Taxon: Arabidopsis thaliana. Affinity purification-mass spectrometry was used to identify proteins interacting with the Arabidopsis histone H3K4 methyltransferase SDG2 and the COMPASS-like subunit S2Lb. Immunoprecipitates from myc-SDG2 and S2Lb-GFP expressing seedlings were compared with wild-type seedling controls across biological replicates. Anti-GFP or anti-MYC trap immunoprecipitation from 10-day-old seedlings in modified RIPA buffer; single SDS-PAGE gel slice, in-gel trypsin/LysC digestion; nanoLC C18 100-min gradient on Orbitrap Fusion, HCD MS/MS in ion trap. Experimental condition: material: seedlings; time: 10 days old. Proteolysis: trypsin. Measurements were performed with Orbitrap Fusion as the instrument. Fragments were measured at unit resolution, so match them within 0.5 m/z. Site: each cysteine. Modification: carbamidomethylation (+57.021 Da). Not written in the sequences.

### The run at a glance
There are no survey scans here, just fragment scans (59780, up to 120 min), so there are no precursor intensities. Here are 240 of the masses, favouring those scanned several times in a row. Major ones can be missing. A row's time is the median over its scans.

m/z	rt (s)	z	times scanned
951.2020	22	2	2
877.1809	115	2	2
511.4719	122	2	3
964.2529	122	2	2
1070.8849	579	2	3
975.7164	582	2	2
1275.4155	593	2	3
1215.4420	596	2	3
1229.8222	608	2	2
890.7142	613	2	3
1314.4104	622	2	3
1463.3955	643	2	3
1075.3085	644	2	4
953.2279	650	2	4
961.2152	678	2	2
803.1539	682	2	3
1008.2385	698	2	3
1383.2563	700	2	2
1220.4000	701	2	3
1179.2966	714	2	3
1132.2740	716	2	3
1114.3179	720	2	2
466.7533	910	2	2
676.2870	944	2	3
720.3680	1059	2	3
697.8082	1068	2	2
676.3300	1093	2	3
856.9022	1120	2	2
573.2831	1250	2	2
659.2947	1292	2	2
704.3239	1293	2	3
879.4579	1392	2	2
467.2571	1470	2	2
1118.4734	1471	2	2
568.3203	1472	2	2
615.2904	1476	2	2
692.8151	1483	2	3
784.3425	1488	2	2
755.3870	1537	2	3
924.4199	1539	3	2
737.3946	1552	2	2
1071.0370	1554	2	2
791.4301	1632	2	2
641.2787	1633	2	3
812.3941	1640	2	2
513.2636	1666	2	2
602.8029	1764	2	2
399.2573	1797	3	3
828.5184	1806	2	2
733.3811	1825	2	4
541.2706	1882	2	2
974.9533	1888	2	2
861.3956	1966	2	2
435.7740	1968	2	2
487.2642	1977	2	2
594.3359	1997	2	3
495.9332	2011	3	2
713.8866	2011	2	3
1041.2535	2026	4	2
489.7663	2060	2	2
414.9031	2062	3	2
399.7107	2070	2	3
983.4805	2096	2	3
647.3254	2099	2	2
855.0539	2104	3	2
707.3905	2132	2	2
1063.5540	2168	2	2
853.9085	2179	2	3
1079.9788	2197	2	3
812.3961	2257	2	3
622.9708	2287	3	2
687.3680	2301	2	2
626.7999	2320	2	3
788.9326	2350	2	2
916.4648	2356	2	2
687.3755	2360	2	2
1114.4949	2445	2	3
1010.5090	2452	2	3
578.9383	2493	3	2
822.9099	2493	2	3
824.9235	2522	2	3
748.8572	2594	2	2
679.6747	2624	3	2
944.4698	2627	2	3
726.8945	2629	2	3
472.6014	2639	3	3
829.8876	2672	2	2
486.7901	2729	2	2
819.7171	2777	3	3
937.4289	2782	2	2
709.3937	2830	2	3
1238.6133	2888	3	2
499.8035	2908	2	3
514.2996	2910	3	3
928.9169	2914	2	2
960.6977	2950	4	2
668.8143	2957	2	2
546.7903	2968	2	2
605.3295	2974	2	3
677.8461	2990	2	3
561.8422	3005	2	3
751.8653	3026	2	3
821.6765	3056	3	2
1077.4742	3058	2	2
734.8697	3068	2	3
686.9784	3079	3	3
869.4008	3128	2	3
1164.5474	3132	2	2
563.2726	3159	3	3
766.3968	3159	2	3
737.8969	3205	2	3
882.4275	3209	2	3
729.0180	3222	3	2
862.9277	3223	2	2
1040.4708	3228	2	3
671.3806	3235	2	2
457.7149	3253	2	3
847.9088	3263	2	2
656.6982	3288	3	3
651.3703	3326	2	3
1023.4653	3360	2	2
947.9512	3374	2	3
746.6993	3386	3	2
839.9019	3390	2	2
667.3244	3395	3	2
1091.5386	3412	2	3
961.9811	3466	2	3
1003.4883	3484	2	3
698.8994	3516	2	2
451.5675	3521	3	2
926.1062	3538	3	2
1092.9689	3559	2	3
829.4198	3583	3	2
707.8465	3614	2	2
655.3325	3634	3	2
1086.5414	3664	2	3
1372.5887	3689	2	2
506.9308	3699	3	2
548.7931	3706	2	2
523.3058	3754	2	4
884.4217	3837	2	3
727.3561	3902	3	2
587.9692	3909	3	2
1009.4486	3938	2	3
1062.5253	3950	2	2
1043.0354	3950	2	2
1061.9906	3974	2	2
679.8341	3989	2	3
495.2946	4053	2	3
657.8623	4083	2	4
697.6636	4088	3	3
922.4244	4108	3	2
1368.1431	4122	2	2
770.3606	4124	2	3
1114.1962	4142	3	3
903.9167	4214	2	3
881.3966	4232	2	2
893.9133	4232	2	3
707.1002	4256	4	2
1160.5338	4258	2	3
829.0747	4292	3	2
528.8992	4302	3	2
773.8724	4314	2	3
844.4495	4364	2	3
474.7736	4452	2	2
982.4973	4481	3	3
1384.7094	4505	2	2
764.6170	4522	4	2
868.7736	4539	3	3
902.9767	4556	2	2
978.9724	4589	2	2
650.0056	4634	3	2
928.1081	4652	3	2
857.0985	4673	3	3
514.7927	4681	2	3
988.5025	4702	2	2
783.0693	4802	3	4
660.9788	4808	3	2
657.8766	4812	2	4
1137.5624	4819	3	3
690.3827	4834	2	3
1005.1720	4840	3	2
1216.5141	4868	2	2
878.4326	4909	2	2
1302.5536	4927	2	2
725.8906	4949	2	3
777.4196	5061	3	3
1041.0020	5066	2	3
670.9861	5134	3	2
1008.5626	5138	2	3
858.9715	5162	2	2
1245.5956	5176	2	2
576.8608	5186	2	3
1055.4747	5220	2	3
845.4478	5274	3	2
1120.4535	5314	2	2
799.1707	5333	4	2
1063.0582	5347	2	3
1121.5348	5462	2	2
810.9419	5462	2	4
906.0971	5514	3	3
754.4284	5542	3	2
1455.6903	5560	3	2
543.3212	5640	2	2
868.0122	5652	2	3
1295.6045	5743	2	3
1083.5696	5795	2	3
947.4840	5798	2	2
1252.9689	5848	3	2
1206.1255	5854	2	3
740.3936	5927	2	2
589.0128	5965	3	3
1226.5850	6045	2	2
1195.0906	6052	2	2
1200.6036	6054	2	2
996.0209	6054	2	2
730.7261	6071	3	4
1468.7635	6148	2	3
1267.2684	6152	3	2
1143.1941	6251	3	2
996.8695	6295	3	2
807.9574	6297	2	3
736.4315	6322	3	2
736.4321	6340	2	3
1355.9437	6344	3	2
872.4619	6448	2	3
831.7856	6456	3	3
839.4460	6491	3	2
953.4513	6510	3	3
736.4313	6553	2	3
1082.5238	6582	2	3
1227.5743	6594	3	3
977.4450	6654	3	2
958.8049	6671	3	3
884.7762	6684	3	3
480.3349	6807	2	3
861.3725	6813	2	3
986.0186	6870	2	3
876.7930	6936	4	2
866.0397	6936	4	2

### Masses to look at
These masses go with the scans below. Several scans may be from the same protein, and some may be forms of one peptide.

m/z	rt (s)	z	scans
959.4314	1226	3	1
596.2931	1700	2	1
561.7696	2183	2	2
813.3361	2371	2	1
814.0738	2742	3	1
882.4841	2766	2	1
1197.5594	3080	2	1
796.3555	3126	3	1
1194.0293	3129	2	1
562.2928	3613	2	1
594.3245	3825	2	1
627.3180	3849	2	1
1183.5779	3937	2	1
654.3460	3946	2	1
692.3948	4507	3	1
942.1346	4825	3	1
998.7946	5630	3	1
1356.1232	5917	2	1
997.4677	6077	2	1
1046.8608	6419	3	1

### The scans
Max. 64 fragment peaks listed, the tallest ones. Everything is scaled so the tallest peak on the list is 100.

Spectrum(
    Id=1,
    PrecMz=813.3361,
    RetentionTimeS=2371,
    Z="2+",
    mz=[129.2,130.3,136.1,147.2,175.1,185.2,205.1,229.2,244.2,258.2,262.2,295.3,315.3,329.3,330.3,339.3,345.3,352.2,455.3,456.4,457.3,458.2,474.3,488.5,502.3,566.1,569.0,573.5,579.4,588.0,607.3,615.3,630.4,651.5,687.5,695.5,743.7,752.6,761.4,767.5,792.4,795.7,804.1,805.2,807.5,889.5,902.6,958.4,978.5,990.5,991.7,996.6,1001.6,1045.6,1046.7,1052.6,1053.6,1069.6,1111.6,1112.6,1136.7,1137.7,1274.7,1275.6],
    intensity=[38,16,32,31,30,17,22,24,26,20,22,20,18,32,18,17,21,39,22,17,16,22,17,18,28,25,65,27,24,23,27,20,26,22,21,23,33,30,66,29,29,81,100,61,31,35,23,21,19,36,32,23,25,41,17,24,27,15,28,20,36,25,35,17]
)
Labelled peaks: {"y_1 +K": 147.2, "y_5": 607.3, "y_6 +C": 767.5, "y_8 +QT": 996.6, "y_9 +D": 1111.6, "y_10 +Y": 1274.7, "b_2 +M(ox)G": 205.1, "b_3 +F": 352.2, "b_5 +YD": 630.4, "y_1-H2O": 129.2, "y_2-H2O": 258.2, "y_8-H2O": 978.5, "precursor-H2O++": 804.1, "Y immonium": 136.1, "y_9 isotope": 1112.6, "y_10 isotope": 1275.6}
Interpretation: M(ox)GFYDQTCPYAEK (confident)

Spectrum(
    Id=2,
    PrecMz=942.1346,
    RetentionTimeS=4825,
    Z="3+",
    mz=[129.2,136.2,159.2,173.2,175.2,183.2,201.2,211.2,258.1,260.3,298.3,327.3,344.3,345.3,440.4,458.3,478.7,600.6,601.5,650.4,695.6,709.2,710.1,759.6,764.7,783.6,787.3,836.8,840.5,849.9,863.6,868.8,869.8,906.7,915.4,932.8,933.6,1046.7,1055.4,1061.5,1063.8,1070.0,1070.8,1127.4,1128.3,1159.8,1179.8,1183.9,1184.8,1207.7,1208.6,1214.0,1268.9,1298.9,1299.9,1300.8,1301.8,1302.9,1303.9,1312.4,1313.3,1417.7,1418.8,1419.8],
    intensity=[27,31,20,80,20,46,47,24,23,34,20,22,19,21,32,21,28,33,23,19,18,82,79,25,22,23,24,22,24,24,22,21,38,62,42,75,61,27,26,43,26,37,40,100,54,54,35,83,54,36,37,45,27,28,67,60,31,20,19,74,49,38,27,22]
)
Labelled peaks: {"y_2 +IK": 260.3, "y_10": 1179.8, "y_14++": 868.8, "y_18++": 1070.0, "y_19++ +N": 1127.4, "y_20++ +I": 1183.9, "y_22++ +GI": 1268.9, "y_23++ +S": 1312.4, "b_2 +TV": 201.2, "b_4 +SG": 345.3, "b_5 +I": 458.3, "b_17++": 915.4, "y_1-H2O": 129.2, "b_4-H2O": 327.3, "a_2": 173.2, "Y immonium": 136.2, "W immonium": 159.2}
Interpretation: TVSGIINGMDVQEWNPSTDKYIDIK as its M+1 isotope (likely); TVSGIIN(deam)GMDVQEWNPSTDKYIDIK (unlikely)

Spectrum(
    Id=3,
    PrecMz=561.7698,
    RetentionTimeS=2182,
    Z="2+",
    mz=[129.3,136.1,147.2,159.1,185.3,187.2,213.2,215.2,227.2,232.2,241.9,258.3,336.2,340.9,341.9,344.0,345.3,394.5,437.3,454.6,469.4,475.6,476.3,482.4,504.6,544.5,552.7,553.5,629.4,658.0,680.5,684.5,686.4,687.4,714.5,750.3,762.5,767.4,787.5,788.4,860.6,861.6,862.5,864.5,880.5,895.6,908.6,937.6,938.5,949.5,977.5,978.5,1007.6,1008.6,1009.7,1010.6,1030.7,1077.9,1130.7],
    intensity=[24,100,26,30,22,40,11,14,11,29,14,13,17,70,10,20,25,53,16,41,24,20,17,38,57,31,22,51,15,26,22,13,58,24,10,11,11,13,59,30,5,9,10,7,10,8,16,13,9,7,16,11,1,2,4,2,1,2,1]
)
Labelled peaks: {"y_2 +GR": 232.2, "y_3 +I": 345.3, "y_4 +H": 482.4, "y_5 +F": 629.4, "y_6 +G": 686.4, "y_6++": 344.0, "y_7 +T": 787.5, "y_7++": 394.5, "y_9 +GY": 1007.6, "y_9++": 504.6, "b_3 +DGY": 336.2, "b_4 +T": 437.3, "y_2-NH3": 215.2, "a_7": 750.3, "precursor-H2O++": 552.7, "Y immonium": 136.1, "y_6 isotope": 687.4, "y_7 isotope": 788.4}
Interpretation: DGYTGFHIGR (confident)

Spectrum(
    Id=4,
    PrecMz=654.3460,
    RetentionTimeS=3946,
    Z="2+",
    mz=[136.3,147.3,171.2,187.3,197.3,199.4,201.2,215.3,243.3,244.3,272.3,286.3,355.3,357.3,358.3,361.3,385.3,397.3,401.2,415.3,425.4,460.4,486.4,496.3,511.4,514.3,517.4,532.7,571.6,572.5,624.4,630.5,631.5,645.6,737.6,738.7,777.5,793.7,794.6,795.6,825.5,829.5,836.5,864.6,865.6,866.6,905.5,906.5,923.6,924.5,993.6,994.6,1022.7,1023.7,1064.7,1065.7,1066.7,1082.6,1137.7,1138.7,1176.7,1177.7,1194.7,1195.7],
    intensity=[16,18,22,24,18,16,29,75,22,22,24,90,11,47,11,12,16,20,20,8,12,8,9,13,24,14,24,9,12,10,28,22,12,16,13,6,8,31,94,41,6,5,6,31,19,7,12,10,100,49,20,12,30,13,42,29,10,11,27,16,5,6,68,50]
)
Labelled peaks: {"y_1 +K": 147.3, "y_3 +SY": 397.3, "y_4 +N": 511.4, "y_5 +L": 624.4, "y_6 +L": 737.6, "y_7 +G": 794.6, "y_8 +E": 923.6, "y_9 +V": 1022.7, "y_10 +D": 1137.7, "y_11 +G": 1194.7, "b_2 +IG": 171.2, "b_3 +D": 286.3, "b_4 +V": 385.3, "b_5 +E": 514.3, "y_7-NH3": 777.5, "y_8-H2O": 905.5, "y_11-H2O": 1176.7, "y_11-NH3": 1177.7, "b_5-H2O": 496.3, "a_4": 357.3, "a_5": 486.4, "precursor-H2O++": 645.6, "Y immonium": 136.3, "y_6 isotope": 738.7, "y_7 isotope": 795.6, "y_8 isotope": 924.5, "y_9 isotope": 1023.7, "y_10 isotope": 1138.7, "y_11 isotope": 1195.7}
Interpretation: IGDVEGLLNSYK (confident)

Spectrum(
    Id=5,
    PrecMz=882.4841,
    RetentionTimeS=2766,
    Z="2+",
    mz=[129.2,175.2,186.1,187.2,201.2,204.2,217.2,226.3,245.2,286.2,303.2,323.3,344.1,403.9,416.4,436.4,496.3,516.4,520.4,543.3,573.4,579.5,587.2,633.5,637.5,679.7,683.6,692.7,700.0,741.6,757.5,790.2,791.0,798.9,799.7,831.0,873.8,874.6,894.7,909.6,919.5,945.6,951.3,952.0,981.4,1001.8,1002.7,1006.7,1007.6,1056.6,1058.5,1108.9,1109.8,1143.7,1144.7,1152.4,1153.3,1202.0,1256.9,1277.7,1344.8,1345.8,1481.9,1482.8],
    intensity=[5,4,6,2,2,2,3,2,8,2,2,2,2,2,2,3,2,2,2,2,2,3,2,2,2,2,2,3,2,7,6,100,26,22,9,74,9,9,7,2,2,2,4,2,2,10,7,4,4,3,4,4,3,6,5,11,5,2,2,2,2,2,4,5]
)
Labelled peaks: {"y_1 +R": 175.2, "y_2 +Q": 303.2, "y_3 +I": 416.4, "y_4 +Y": 579.5, "y_7 +NLL": 919.5, "y_8 +S": 1006.7, "y_9 +H": 1143.7, "y_10 +L": 1256.9, "y_12 +PQ": 1481.9, "y_13++ +P": 790.2, "b_2 +AN": 186.1, "precursor-H2O++": 873.8, "y_9 isotope": 1144.7, "y_12 isotope": 1482.8}
Interpretation: ANPPQLHSNLLYIQR (confident)

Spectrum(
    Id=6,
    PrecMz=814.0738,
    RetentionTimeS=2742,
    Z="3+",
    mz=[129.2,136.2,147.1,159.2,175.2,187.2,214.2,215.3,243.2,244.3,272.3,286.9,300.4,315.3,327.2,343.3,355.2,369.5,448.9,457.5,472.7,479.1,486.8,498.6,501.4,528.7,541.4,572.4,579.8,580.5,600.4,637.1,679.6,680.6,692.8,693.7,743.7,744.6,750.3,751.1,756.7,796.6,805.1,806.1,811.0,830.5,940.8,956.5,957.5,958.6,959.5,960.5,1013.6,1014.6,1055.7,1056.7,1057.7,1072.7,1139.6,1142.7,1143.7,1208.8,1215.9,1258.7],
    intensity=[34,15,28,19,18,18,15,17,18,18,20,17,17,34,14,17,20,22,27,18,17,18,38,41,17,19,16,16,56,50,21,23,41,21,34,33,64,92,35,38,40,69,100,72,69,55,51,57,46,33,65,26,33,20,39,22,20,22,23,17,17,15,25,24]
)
Labelled peaks: {"y_1 +K": 147.1, "y_3++ +GI": 159.2, "y_6++ +ACH": 343.3, "y_9 +GVD": 956.5, "y_9++": 479.1, "y_10 +V": 1055.7, "y_10++": 528.7, "b_2 +RG": 214.2, "b_3++ +G": 136.2, "b_11": 1013.6, "b_12 +E": 1142.7, "b_14++ +NQ": 692.8, "a_1 or y_1-H2O": 129.2, "a_3 or y_2-NH3": 243.2, "b_11 isotope": 1014.6, "y_10 isotope": 1056.7}
Interpretation: RGGADVTVASVENQVGVDACHGIK as its M+1 isotope (unlikely)

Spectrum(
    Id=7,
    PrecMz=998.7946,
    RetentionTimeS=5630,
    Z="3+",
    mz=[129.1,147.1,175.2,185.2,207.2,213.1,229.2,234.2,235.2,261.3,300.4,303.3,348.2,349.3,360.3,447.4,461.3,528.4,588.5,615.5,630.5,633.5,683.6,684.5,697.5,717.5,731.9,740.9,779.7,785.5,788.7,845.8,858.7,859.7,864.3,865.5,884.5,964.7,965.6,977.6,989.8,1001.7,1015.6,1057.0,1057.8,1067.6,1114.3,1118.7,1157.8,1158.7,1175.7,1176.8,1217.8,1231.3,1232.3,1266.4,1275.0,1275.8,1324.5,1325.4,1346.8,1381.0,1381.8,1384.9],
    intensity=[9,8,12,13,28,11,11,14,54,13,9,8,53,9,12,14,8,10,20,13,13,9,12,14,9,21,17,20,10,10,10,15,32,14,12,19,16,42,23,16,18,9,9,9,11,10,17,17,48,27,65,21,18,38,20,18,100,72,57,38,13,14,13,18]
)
Labelled peaks: {"y_1 +K": 147.1, "y_2 +S": 234.2, "y_4 +FF": 528.4, "y_6 +QE": 785.5, "y_7 +V": 884.5, "y_8 +M": 1015.6, "y_14++": 858.7, "y_16++ +PD": 964.7, "y_18++ +NA": 1057.0, "y_19++ +N": 1114.3, "y_20++ +S": 1157.8, "y_21++ +F": 1231.3, "y_22++ +S": 1275.0, "y_23++ +V": 1324.5, "b_2 +SF": 235.2, "b_3 +I": 348.2, "b_4 +V": 447.4, "b_10": 1067.6, "y_1-H2O": 129.1, "b_8-NH3": 865.5, "a_2": 207.2, "y_24++ or b_24++": 1381.0}
Interpretation: SFIVSFSNNAPDPEKDCAMVQEFFSK (confident)

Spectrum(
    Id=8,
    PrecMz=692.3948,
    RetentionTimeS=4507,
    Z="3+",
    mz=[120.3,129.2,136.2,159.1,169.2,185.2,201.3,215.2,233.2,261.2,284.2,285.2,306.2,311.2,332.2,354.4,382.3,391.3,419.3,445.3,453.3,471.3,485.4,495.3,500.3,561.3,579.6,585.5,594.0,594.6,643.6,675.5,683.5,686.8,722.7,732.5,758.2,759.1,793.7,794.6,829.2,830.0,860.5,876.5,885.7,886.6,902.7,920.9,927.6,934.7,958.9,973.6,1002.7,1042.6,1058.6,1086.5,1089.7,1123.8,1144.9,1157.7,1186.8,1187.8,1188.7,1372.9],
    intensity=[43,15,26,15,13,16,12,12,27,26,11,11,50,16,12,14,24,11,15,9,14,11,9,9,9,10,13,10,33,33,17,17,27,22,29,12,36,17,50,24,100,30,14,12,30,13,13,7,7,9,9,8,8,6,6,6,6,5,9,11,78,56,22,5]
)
Labelled peaks: {"y_8": 1002.7, "y_9 +S": 1089.7, "y_10 +P": 1186.8, "y_10++": 594.0, "y_11++ +V": 643.6, "y_12 +S": 1372.9, "y_13++ +A": 722.7, "y_14++ +A": 758.2, "y_15++ +A": 793.7, "y_16++ +A": 829.2, "y_17++ +I": 885.7, "y_18++ +F": 958.9, "b_2 +SA": 159.1, "b_3 +F": 306.2, "b_4 +I": 419.3, "b_6 +AA": 561.3, "b_10++": 445.3, "b_14++": 675.5, "y_1-H2O": 129.2, "a_4": 391.3, "F immonium": 120.3, "Y immonium": 136.2, "y_10 isotope": 1187.8}
Interpretation: SAFIAAAASVPSYLLNRPVK (confident)

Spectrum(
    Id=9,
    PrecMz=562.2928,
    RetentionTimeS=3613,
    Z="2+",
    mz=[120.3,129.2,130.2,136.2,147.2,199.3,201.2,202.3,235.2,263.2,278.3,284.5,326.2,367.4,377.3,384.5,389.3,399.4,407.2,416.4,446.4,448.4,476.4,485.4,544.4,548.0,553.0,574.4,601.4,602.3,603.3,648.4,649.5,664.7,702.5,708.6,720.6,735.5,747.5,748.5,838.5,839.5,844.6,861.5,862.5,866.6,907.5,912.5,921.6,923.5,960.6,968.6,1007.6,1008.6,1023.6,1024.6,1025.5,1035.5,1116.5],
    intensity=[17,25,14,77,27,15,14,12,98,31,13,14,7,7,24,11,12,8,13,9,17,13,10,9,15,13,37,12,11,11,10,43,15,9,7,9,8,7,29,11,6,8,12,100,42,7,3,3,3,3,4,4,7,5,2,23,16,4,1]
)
Labelled peaks: {"y_1 +K": 147.2, "y_3 +WI": 446.4, "y_5 +SD": 648.4, "y_6 +V": 747.5, "y_7 +N": 861.5, "y_8 +Y": 1024.6, "b_2 +VY": 263.2, "b_3 +N": 377.3, "b_4 +V": 476.4, "y_1-H2O": 129.2, "y_4-NH3": 544.4, "y_7-NH3": 844.6, "y_8-NH3": 1007.6, "b_8-NH3": 960.6, "a_2": 235.2, "precursor-H2O++": 553.0, "Y immonium": 136.2, "y_5 isotope": 649.5, "y_6 isotope": 748.5, "y_7 isotope": 862.5, "y_8-NH3 isotope": 1008.6, "y_8 isotope": 1025.5}
Interpretation: VYNVSDWIK (confident)

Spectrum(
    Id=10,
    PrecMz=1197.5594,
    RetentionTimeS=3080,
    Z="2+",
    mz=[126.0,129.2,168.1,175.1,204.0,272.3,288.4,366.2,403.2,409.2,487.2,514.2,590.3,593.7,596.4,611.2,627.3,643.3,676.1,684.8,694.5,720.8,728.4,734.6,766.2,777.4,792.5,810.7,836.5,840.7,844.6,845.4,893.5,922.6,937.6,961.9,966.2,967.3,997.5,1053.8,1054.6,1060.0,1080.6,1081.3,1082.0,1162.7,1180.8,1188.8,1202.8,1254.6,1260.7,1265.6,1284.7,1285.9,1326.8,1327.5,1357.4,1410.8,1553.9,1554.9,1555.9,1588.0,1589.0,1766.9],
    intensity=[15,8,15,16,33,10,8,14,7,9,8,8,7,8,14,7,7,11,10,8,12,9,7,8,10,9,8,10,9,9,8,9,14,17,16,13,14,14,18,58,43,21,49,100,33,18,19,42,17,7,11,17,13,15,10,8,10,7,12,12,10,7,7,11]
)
Labelled peaks: no ion series assigned
Interpretation: none found

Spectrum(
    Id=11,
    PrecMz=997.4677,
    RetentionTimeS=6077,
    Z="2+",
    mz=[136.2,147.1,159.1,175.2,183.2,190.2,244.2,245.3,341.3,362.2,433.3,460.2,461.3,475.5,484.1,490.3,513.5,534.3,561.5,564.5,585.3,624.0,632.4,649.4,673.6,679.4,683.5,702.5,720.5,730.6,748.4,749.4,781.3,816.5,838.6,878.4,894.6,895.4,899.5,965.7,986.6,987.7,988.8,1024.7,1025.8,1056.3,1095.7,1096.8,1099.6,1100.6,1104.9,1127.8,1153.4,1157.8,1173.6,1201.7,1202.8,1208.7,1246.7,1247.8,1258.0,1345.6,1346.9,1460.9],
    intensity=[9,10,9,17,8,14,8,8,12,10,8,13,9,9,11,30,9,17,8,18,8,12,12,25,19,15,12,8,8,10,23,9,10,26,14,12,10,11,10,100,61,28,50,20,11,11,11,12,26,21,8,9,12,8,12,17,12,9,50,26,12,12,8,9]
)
Labelled peaks: {"y_1 +R": 175.2, "y_4 +FLE": 564.5, "y_5 +D": 679.4, "y_6 +H": 816.5, "y_8 +GL": 986.6, "y_9 +L": 1099.6, "y_10 +F": 1246.7, "y_10++": 624.0, "y_11++ +V": 673.6, "y_12 +D": 1460.9, "y_14++ +NT": 838.6, "b_1 +(ac)-M(ox)": 190.2, "b_3 +EN": 433.3, "b_4 +T": 534.3, "b_5 +D": 649.4, "b_6 +V": 748.4, "b_7 +F": 895.4, "b_5-NH3": 632.4, "b_7-NH3": 878.4, "precursor-H2O++": 988.8, "b_6 isotope": 749.4, "y_8 isotope": 987.7, "y_9 isotope": 1100.6, "y_10 isotope": 1247.8}
Interpretation: (ac)-M(ox)ENTDVFLGLHDFLER (confident)

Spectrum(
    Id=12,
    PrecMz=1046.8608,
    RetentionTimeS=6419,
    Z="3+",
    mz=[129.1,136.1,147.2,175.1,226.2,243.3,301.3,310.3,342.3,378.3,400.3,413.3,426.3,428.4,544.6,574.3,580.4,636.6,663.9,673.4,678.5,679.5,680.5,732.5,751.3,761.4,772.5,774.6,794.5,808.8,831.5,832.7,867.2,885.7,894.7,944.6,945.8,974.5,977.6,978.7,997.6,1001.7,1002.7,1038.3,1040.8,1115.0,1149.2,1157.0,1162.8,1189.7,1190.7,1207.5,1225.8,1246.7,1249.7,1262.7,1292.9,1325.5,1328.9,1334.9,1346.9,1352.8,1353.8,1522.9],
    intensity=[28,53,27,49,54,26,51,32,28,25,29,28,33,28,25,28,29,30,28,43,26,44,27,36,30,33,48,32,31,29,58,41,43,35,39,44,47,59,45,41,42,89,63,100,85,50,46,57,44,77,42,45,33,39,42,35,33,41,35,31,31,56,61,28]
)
Labelled peaks: {"y_1 +K": 147.2, "y_6": 732.5, "y_7 +V": 831.5, "y_8 +I": 944.6, "y_9 +G": 1001.7, "y_11 +TS": 1189.7, "y_12 +Y": 1352.8, "y_14 +AV": 1522.9, "b_2 +IE": 243.3, "b_5 +ESD": 574.3, "b_6 +V": 673.4, "b_7 +V": 772.5, "b_9 +SD": 974.5, "b_10++ +L": 544.6, "b_16++": 808.8, "y_1-H2O": 129.1, "precursor-H2O+++": 1040.8, "Y immonium": 136.1, "y_9 isotope": 1002.7, "y_11 isotope": 1190.7}
Interpretation: IEESDVVSDLSSIGNAAVYTSGIVETQNLK (probable)

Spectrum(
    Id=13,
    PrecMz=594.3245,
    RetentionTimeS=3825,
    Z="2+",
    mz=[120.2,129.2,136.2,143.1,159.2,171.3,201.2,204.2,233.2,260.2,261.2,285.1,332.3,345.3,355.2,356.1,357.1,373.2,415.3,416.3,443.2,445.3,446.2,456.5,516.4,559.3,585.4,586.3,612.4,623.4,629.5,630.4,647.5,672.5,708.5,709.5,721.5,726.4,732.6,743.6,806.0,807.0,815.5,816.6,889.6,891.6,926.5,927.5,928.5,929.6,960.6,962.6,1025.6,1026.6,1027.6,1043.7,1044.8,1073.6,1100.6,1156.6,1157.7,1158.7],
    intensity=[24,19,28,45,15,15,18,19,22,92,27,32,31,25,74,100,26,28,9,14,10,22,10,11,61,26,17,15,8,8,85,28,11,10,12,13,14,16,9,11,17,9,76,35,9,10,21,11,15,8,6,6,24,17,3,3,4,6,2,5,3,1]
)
Labelled peaks: {"y_2 +GK": 204.2, "y_3 +Q": 332.3, "y_4 +I": 445.3, "y_5 +A": 516.4, "y_6 +I": 629.5, "y_7 +W": 815.5, "y_8 +L": 928.5, "y_9 +D": 1043.7, "y_10 +G": 1100.6, "b_3 +SGD": 260.2, "b_4 +L": 373.2, "b_5 +W": 559.3, "b_6 +I": 672.5, "b_7 +A": 743.6, "y_1-H2O": 129.2, "y_6-NH3": 612.4, "b_4-H2O": 355.2, "a_4": 345.3, "precursor-H2O++": 585.4, "W immonium": 159.2, "y_6 isotope": 630.4, "y_7 isotope": 816.6, "y_8 isotope": 929.6}
Interpretation: SGDLWIAIQGK (confident)

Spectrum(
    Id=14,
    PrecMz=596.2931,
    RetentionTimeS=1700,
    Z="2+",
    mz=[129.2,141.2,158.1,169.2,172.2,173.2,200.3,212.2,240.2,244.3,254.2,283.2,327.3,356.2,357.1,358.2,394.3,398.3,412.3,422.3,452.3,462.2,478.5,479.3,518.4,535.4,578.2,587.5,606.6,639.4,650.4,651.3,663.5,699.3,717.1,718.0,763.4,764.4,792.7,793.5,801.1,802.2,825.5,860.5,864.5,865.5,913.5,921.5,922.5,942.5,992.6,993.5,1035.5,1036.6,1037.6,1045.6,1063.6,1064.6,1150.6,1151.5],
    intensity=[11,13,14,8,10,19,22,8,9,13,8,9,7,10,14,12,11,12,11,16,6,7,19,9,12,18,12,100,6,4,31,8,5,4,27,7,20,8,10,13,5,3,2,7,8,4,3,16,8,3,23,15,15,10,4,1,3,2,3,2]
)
Labelled peaks: {"y_3 +SCR": 422.3, "y_4 +I": 535.4, "y_5 +D": 650.4, "y_6 +I": 763.4, "y_7 +T": 864.5, "y_8 +G": 921.5, "y_9 +A": 992.6, "y_10 +A": 1063.6, "b_2 +QA": 200.3, "y_1-NH3": 158.1, "y_8-H2O++": 452.3, "y_10-H2O": 1045.6, "b_3-NH3": 254.2, "b_5-NH3": 412.3, "b_7-H2O": 639.4, "a_2": 172.2, "precursor-H2O++": 587.5, "y_5 isotope": 651.3, "y_6 isotope": 764.4, "y_7 isotope": 865.5, "y_8 isotope": 922.5, "y_9 isotope": 993.5, "y_10 isotope": 1064.6}
Interpretation: QAAGTIDISCR (confident)

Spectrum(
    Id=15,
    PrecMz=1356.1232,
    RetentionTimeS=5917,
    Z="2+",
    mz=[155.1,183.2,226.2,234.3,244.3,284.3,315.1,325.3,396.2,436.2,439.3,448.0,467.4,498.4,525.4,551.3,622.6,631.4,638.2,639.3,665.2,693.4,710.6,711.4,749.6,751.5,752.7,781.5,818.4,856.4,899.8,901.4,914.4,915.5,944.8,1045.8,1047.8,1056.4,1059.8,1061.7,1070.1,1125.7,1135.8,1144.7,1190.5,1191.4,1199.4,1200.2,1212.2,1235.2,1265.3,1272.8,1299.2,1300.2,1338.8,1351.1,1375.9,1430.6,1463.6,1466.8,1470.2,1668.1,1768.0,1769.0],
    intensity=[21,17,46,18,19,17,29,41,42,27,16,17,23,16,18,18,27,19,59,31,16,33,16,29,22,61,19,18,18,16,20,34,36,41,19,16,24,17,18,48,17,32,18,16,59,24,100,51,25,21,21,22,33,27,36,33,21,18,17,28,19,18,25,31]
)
Labelled peaks: {"y_2 +SK": 234.3, "y_4 +SD": 436.2, "y_5 +D": 551.3, "y_6 +S": 638.2, "y_7 +L": 751.5, "y_8 +Y": 914.4, "y_9 +F": 1061.7, "y_10 +E": 1190.5, "y_12 +EF": 1466.8, "y_15 +TAE": 1768.0, "y_21++": 1199.4, "b_3 +ATA": 244.3, "b_4 +A": 315.1, "b_6 +PL": 525.4, "b_8 +NA": 710.6, "b_9 +A": 781.5, "b_11 +YT": 1045.8, "b_2-H2O": 155.1, "b_3-H2O": 226.2, "b_8-NH3": 693.4, "y_7 isotope": 752.7, "y_10 isotope": 1191.4, "y_15 isotope": 1769.0}
Interpretation: ATAAPLNAAYTAEEFEFYLSDSDSK (confident)

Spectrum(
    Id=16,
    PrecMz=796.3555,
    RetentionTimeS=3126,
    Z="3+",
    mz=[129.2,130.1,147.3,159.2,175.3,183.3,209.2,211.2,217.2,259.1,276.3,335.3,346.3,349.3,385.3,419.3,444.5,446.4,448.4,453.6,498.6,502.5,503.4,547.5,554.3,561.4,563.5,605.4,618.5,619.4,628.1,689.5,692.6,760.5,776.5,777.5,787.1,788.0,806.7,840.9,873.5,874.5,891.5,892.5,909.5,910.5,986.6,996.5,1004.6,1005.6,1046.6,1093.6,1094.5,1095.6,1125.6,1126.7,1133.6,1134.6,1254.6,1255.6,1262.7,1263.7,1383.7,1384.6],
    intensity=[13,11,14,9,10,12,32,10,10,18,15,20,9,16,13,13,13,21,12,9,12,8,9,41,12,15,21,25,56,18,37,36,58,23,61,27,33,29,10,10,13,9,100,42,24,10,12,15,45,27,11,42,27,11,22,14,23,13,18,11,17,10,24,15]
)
Labelled peaks: {"y_1 +K": 147.3, "y_2 +E": 276.3, "y_4 +GL": 446.4, "y_5 +D": 561.4, "y_6 +G": 618.5, "y_7 +A": 689.5, "y_8 +S": 776.5, "y_9 +D": 891.5, "y_10 +L": 1004.6, "y_11 +E": 1133.6, "y_12 +E": 1262.7, "b_2 +AH": 209.2, "b_4 +PL": 419.3, "b_5 +W": 605.4, "b_8 +SGC": 909.5, "b_9 +S": 996.5, "b_10 +E": 1125.6, "b_10++": 563.5, "b_11 +E": 1254.6, "b_11++": 628.1, "b_12 +E": 1383.7, "b_12++": 692.6, "b_14++ +LD": 806.7, "y_1-H2O": 129.2, "y_9-H2O": 873.5, "y_10-H2O": 986.6, "b_15-H2O++": 840.9, "W immonium": 159.2, "y_6 isotope": 619.4, "y_8 isotope": 777.5, "y_9 isotope": 892.5, "b_8 isotope": 910.5, "y_10 isotope": 1005.6, "b_10 isotope": 1126.7, "y_11 isotope": 1134.6, "b_11 isotope": 1255.6, "y_12 isotope": 1263.7, "b_12 isotope": 1384.6}
Interpretation: AHPLWSGCSEEELDSAGDGLEK (confident)

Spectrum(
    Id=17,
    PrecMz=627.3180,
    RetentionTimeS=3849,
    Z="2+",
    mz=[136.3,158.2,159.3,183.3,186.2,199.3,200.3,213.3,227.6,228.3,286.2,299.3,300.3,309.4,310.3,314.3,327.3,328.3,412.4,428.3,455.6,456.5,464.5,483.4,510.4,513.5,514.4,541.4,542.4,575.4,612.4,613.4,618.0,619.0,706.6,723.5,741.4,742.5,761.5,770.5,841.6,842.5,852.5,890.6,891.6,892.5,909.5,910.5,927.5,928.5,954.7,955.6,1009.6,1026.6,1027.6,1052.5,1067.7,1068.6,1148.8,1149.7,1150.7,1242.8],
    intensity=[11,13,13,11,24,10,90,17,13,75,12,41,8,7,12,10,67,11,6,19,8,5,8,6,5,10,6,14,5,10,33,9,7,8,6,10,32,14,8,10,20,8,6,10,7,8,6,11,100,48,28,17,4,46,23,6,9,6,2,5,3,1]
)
Labelled peaks: {"y_2 +HG": 213.3, "y_3 +T": 314.3, "y_4 +N": 428.3, "y_5 +L": 541.4, "y_6 +A": 612.4, "y_7 +E": 741.4, "y_8 +W": 927.5, "y_8++": 464.5, "y_9 +V": 1026.6, "b_2 +NL": 228.3, "b_3 +V": 327.3, "b_4 +W": 513.5, "y_7-H2O": 723.5, "y_8-H2O": 909.5, "y_8-NH3": 910.5, "y_9-NH3": 1009.6, "b_3-H2O": 309.4, "b_3-NH3": 310.3, "a_2": 200.3, "a_3": 299.3, "y_5 isotope": 542.4, "y_6 isotope": 613.4, "y_7 isotope": 742.5, "y_8 isotope": 928.5, "y_9 isotope": 1027.6}
Interpretation: NLVWEALNTHG (confident)

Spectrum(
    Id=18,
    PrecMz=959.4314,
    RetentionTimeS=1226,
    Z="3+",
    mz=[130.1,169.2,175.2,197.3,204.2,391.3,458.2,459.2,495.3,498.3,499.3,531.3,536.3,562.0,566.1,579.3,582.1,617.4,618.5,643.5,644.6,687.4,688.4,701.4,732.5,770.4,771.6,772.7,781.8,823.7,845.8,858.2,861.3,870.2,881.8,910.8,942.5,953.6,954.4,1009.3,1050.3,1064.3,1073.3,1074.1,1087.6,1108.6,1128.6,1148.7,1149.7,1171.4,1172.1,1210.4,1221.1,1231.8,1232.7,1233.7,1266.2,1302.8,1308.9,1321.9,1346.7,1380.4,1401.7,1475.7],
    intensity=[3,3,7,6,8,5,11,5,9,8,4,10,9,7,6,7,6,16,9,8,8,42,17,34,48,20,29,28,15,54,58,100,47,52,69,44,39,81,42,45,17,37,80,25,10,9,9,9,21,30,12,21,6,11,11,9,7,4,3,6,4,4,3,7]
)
Labelled peaks: {"y_5": 536.3, "y_7 +PV": 732.5, "y_12": 1231.8, "y_13 +D": 1346.7, "y_14 +E": 1475.7, "y_23++": 1210.4, "y_24+++ +D": 845.8, "b_4": 458.2, "b_11++": 579.3, "b_13 +ED": 1401.7, "b_13++": 701.4, "b_15++ +ED": 823.7, "b_19++": 1009.3, "b_20++ +Q": 1073.3, "b_22++ +PV": 1171.4, "b_25++ +TEA": 1321.9, "b_25+++": 881.8, "b_26+++ +S": 910.8, "y_1-H2O": 130.1, "y_6-H2O": 617.4, "b_20-H2O++": 1064.3, "precursor-H2O+++": 953.6, "b_4 isotope": 459.2, "y_12 isotope": 1232.7}
Interpretation: REGDNSSSRPAEDEDVGSKQPVTEASE (probable)

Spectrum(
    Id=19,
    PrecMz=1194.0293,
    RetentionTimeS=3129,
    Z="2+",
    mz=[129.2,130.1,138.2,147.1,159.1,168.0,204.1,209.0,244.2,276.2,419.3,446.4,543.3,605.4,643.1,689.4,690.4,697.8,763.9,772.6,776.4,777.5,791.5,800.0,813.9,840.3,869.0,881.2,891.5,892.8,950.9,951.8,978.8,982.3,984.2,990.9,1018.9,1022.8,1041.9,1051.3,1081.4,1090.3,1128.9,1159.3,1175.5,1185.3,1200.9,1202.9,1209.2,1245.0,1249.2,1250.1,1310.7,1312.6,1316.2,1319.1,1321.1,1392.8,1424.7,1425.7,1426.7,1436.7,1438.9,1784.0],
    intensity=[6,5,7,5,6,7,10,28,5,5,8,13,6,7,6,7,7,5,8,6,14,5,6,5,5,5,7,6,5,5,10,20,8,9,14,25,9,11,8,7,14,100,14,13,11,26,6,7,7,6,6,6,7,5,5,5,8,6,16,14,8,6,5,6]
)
Same neutral mass as scan 16, in a different charge state and at about the same time. The peaks in common include that scan's b_2, b_4, b_5, y_1, y_2, y_4, y_7 and y_8.
Labelled peaks: {"y_1 +K": 147.1, "y_2 +E": 276.2, "y_4 +GL": 446.4, "y_7 +AGD": 689.4, "y_8 +S": 776.4, "y_20++": 1090.3, "b_2 +AH": 209.0, "b_4 +PL": 419.3, "b_5 +W": 605.4, "y_1-H2O": 129.2, "y_5-H2O": 543.3, "b_19-H2O++": 990.9, "precursor-H2O++": 1185.3, "W immonium": 159.1, "y_8 isotope": 777.5}
Interpretation: AHPLWSGCSEEELDSAGDGLEK (probable)

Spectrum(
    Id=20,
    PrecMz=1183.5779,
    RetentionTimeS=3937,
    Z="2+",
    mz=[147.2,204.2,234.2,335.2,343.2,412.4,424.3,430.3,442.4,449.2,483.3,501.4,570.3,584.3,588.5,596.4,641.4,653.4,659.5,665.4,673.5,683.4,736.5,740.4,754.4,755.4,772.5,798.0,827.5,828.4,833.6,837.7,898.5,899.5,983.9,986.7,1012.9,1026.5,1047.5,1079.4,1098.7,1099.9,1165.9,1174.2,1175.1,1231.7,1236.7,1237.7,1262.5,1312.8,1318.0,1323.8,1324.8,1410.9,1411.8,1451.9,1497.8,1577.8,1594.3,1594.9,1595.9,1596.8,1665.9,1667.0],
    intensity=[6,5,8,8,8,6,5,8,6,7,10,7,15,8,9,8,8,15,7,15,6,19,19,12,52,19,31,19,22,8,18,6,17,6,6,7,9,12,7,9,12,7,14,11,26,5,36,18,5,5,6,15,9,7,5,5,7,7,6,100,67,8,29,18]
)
Labelled peaks: {"y_1 +K": 147.2, "y_2 +S": 234.2, "y_3 +T": 335.2, "y_4 +N": 449.2, "y_5 +F": 596.4, "y_6 +G": 653.4, "y_7 +S": 740.4, "y_8 +S": 827.5, "y_9 +A": 898.5, "y_10 +Q": 1026.5, "y_12 +PL": 1236.7, "y_13 +S": 1323.8, "y_14 +S": 1410.9, "y_15 +S": 1497.8, "y_16 +P": 1594.9, "y_16++": 798.0, "y_17 +A": 1665.9, "y_17++": 833.6, "y_21++": 1012.9, "y_23++ +GD": 1098.7, "b_4": 343.2, "b_6 +GT": 501.4, "b_7 +S": 588.5, "b_9 +LA": 772.5, "y_16-NH3": 1577.8, "b_6-H2O": 483.3, "b_7-H2O": 570.3, "b_8-H2O": 683.4, "b_9-H2O": 754.4, "b_16-NH3": 1451.9, "a_8": 673.5, "a_15": 1312.8, "b_9-H2O isotope": 755.4, "y_8 isotope": 828.4, "y_9 isotope": 899.5, "y_12 isotope": 1237.7, "y_13 isotope": 1324.8, "y_14 isotope": 1411.8, "y_16 isotope": 1595.9, "y_17 isotope": 1667.0}
Interpretation: GLGDGTSLAPSSSPLQASSGFNTSK (confident)

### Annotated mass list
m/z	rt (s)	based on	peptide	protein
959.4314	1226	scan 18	REGDNSSSRPAEDEDVGSKQPVTEASE	VPS9A
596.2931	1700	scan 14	QAAGTIDISCR	SLD1
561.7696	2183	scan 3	DGYTGFHIGR	GBSS1
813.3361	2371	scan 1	M(ox)GFYDQTCPYAEK	PER39
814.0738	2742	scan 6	RGGADVTVASVENQVGVDACHGIK as its M+1 isotope (only a guess)	DJ1B, if the peptide is right
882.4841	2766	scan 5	ANPPQLHSNLLYIQR	VPS9A
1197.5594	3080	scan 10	unassigned	-
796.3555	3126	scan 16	AHPLWSGCSEEELDSAGDGLEK	VPS9A
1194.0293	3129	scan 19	AHPLWSGCSEEELDSAGDGLEK	VPS9A
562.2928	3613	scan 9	VYNVSDWIK	SLD1
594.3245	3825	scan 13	SGDLWIAIQGK	SLD1
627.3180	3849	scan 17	NLVWEALNTHG	SLD1
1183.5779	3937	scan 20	GLGDGTSLAPSSSPLQASSGFNTSK	VPS9A
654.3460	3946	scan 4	IGDVEGLLNSYK	VPS9A
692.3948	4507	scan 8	SAFIAAAASVPSYLLNRPVK	XDH1 (or a close relative)
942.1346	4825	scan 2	TVSGIINGMDVQEWNPSTDKYIDIK as its M+1 isotope (uncertain)	GBSS1
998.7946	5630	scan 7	SFIVSFSNNAPDPEKDCAMVQEFFSK	VPS9A
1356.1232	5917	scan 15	ATAAPLNAAYTAEEFEFYLSDSDSK	AAE3
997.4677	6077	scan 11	(ac)-M(ox)ENTDVFLGLHDFLER	VPS9A
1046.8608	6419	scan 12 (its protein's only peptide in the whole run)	IEESDVVSDLSSIGNAAVYTSGIVETQNLK	IQD30 (rests on one peptide)

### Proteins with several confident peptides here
- Scans 2 and 3: 2 peptides of Granule-bound starch synthase 1, chloroplastic/amyloplastic (GBSS1, Q9MAQ0). These scans cover residues 348-372 and 516-525 of its 610 residues.
- Scans 4, 5, 7, 11, 16, 18, 19 and 20: 7 peptides of Vacuolar protein sorting-associated protein 9A (VPS9A, Q9LT31). These scans cover residues 1-16, 31-56, 63-84, 198-212, 366-377, 389-413 and 494-520 of its 520 residues.
- Scans 9, 13, 14 and 17: 4 peptides of Delta(8)-fatty-acid desaturase 1 (SLD1, Q9ZRP7). These scans cover residues 21-40, 351-361 and 439-449 of its 449 residues.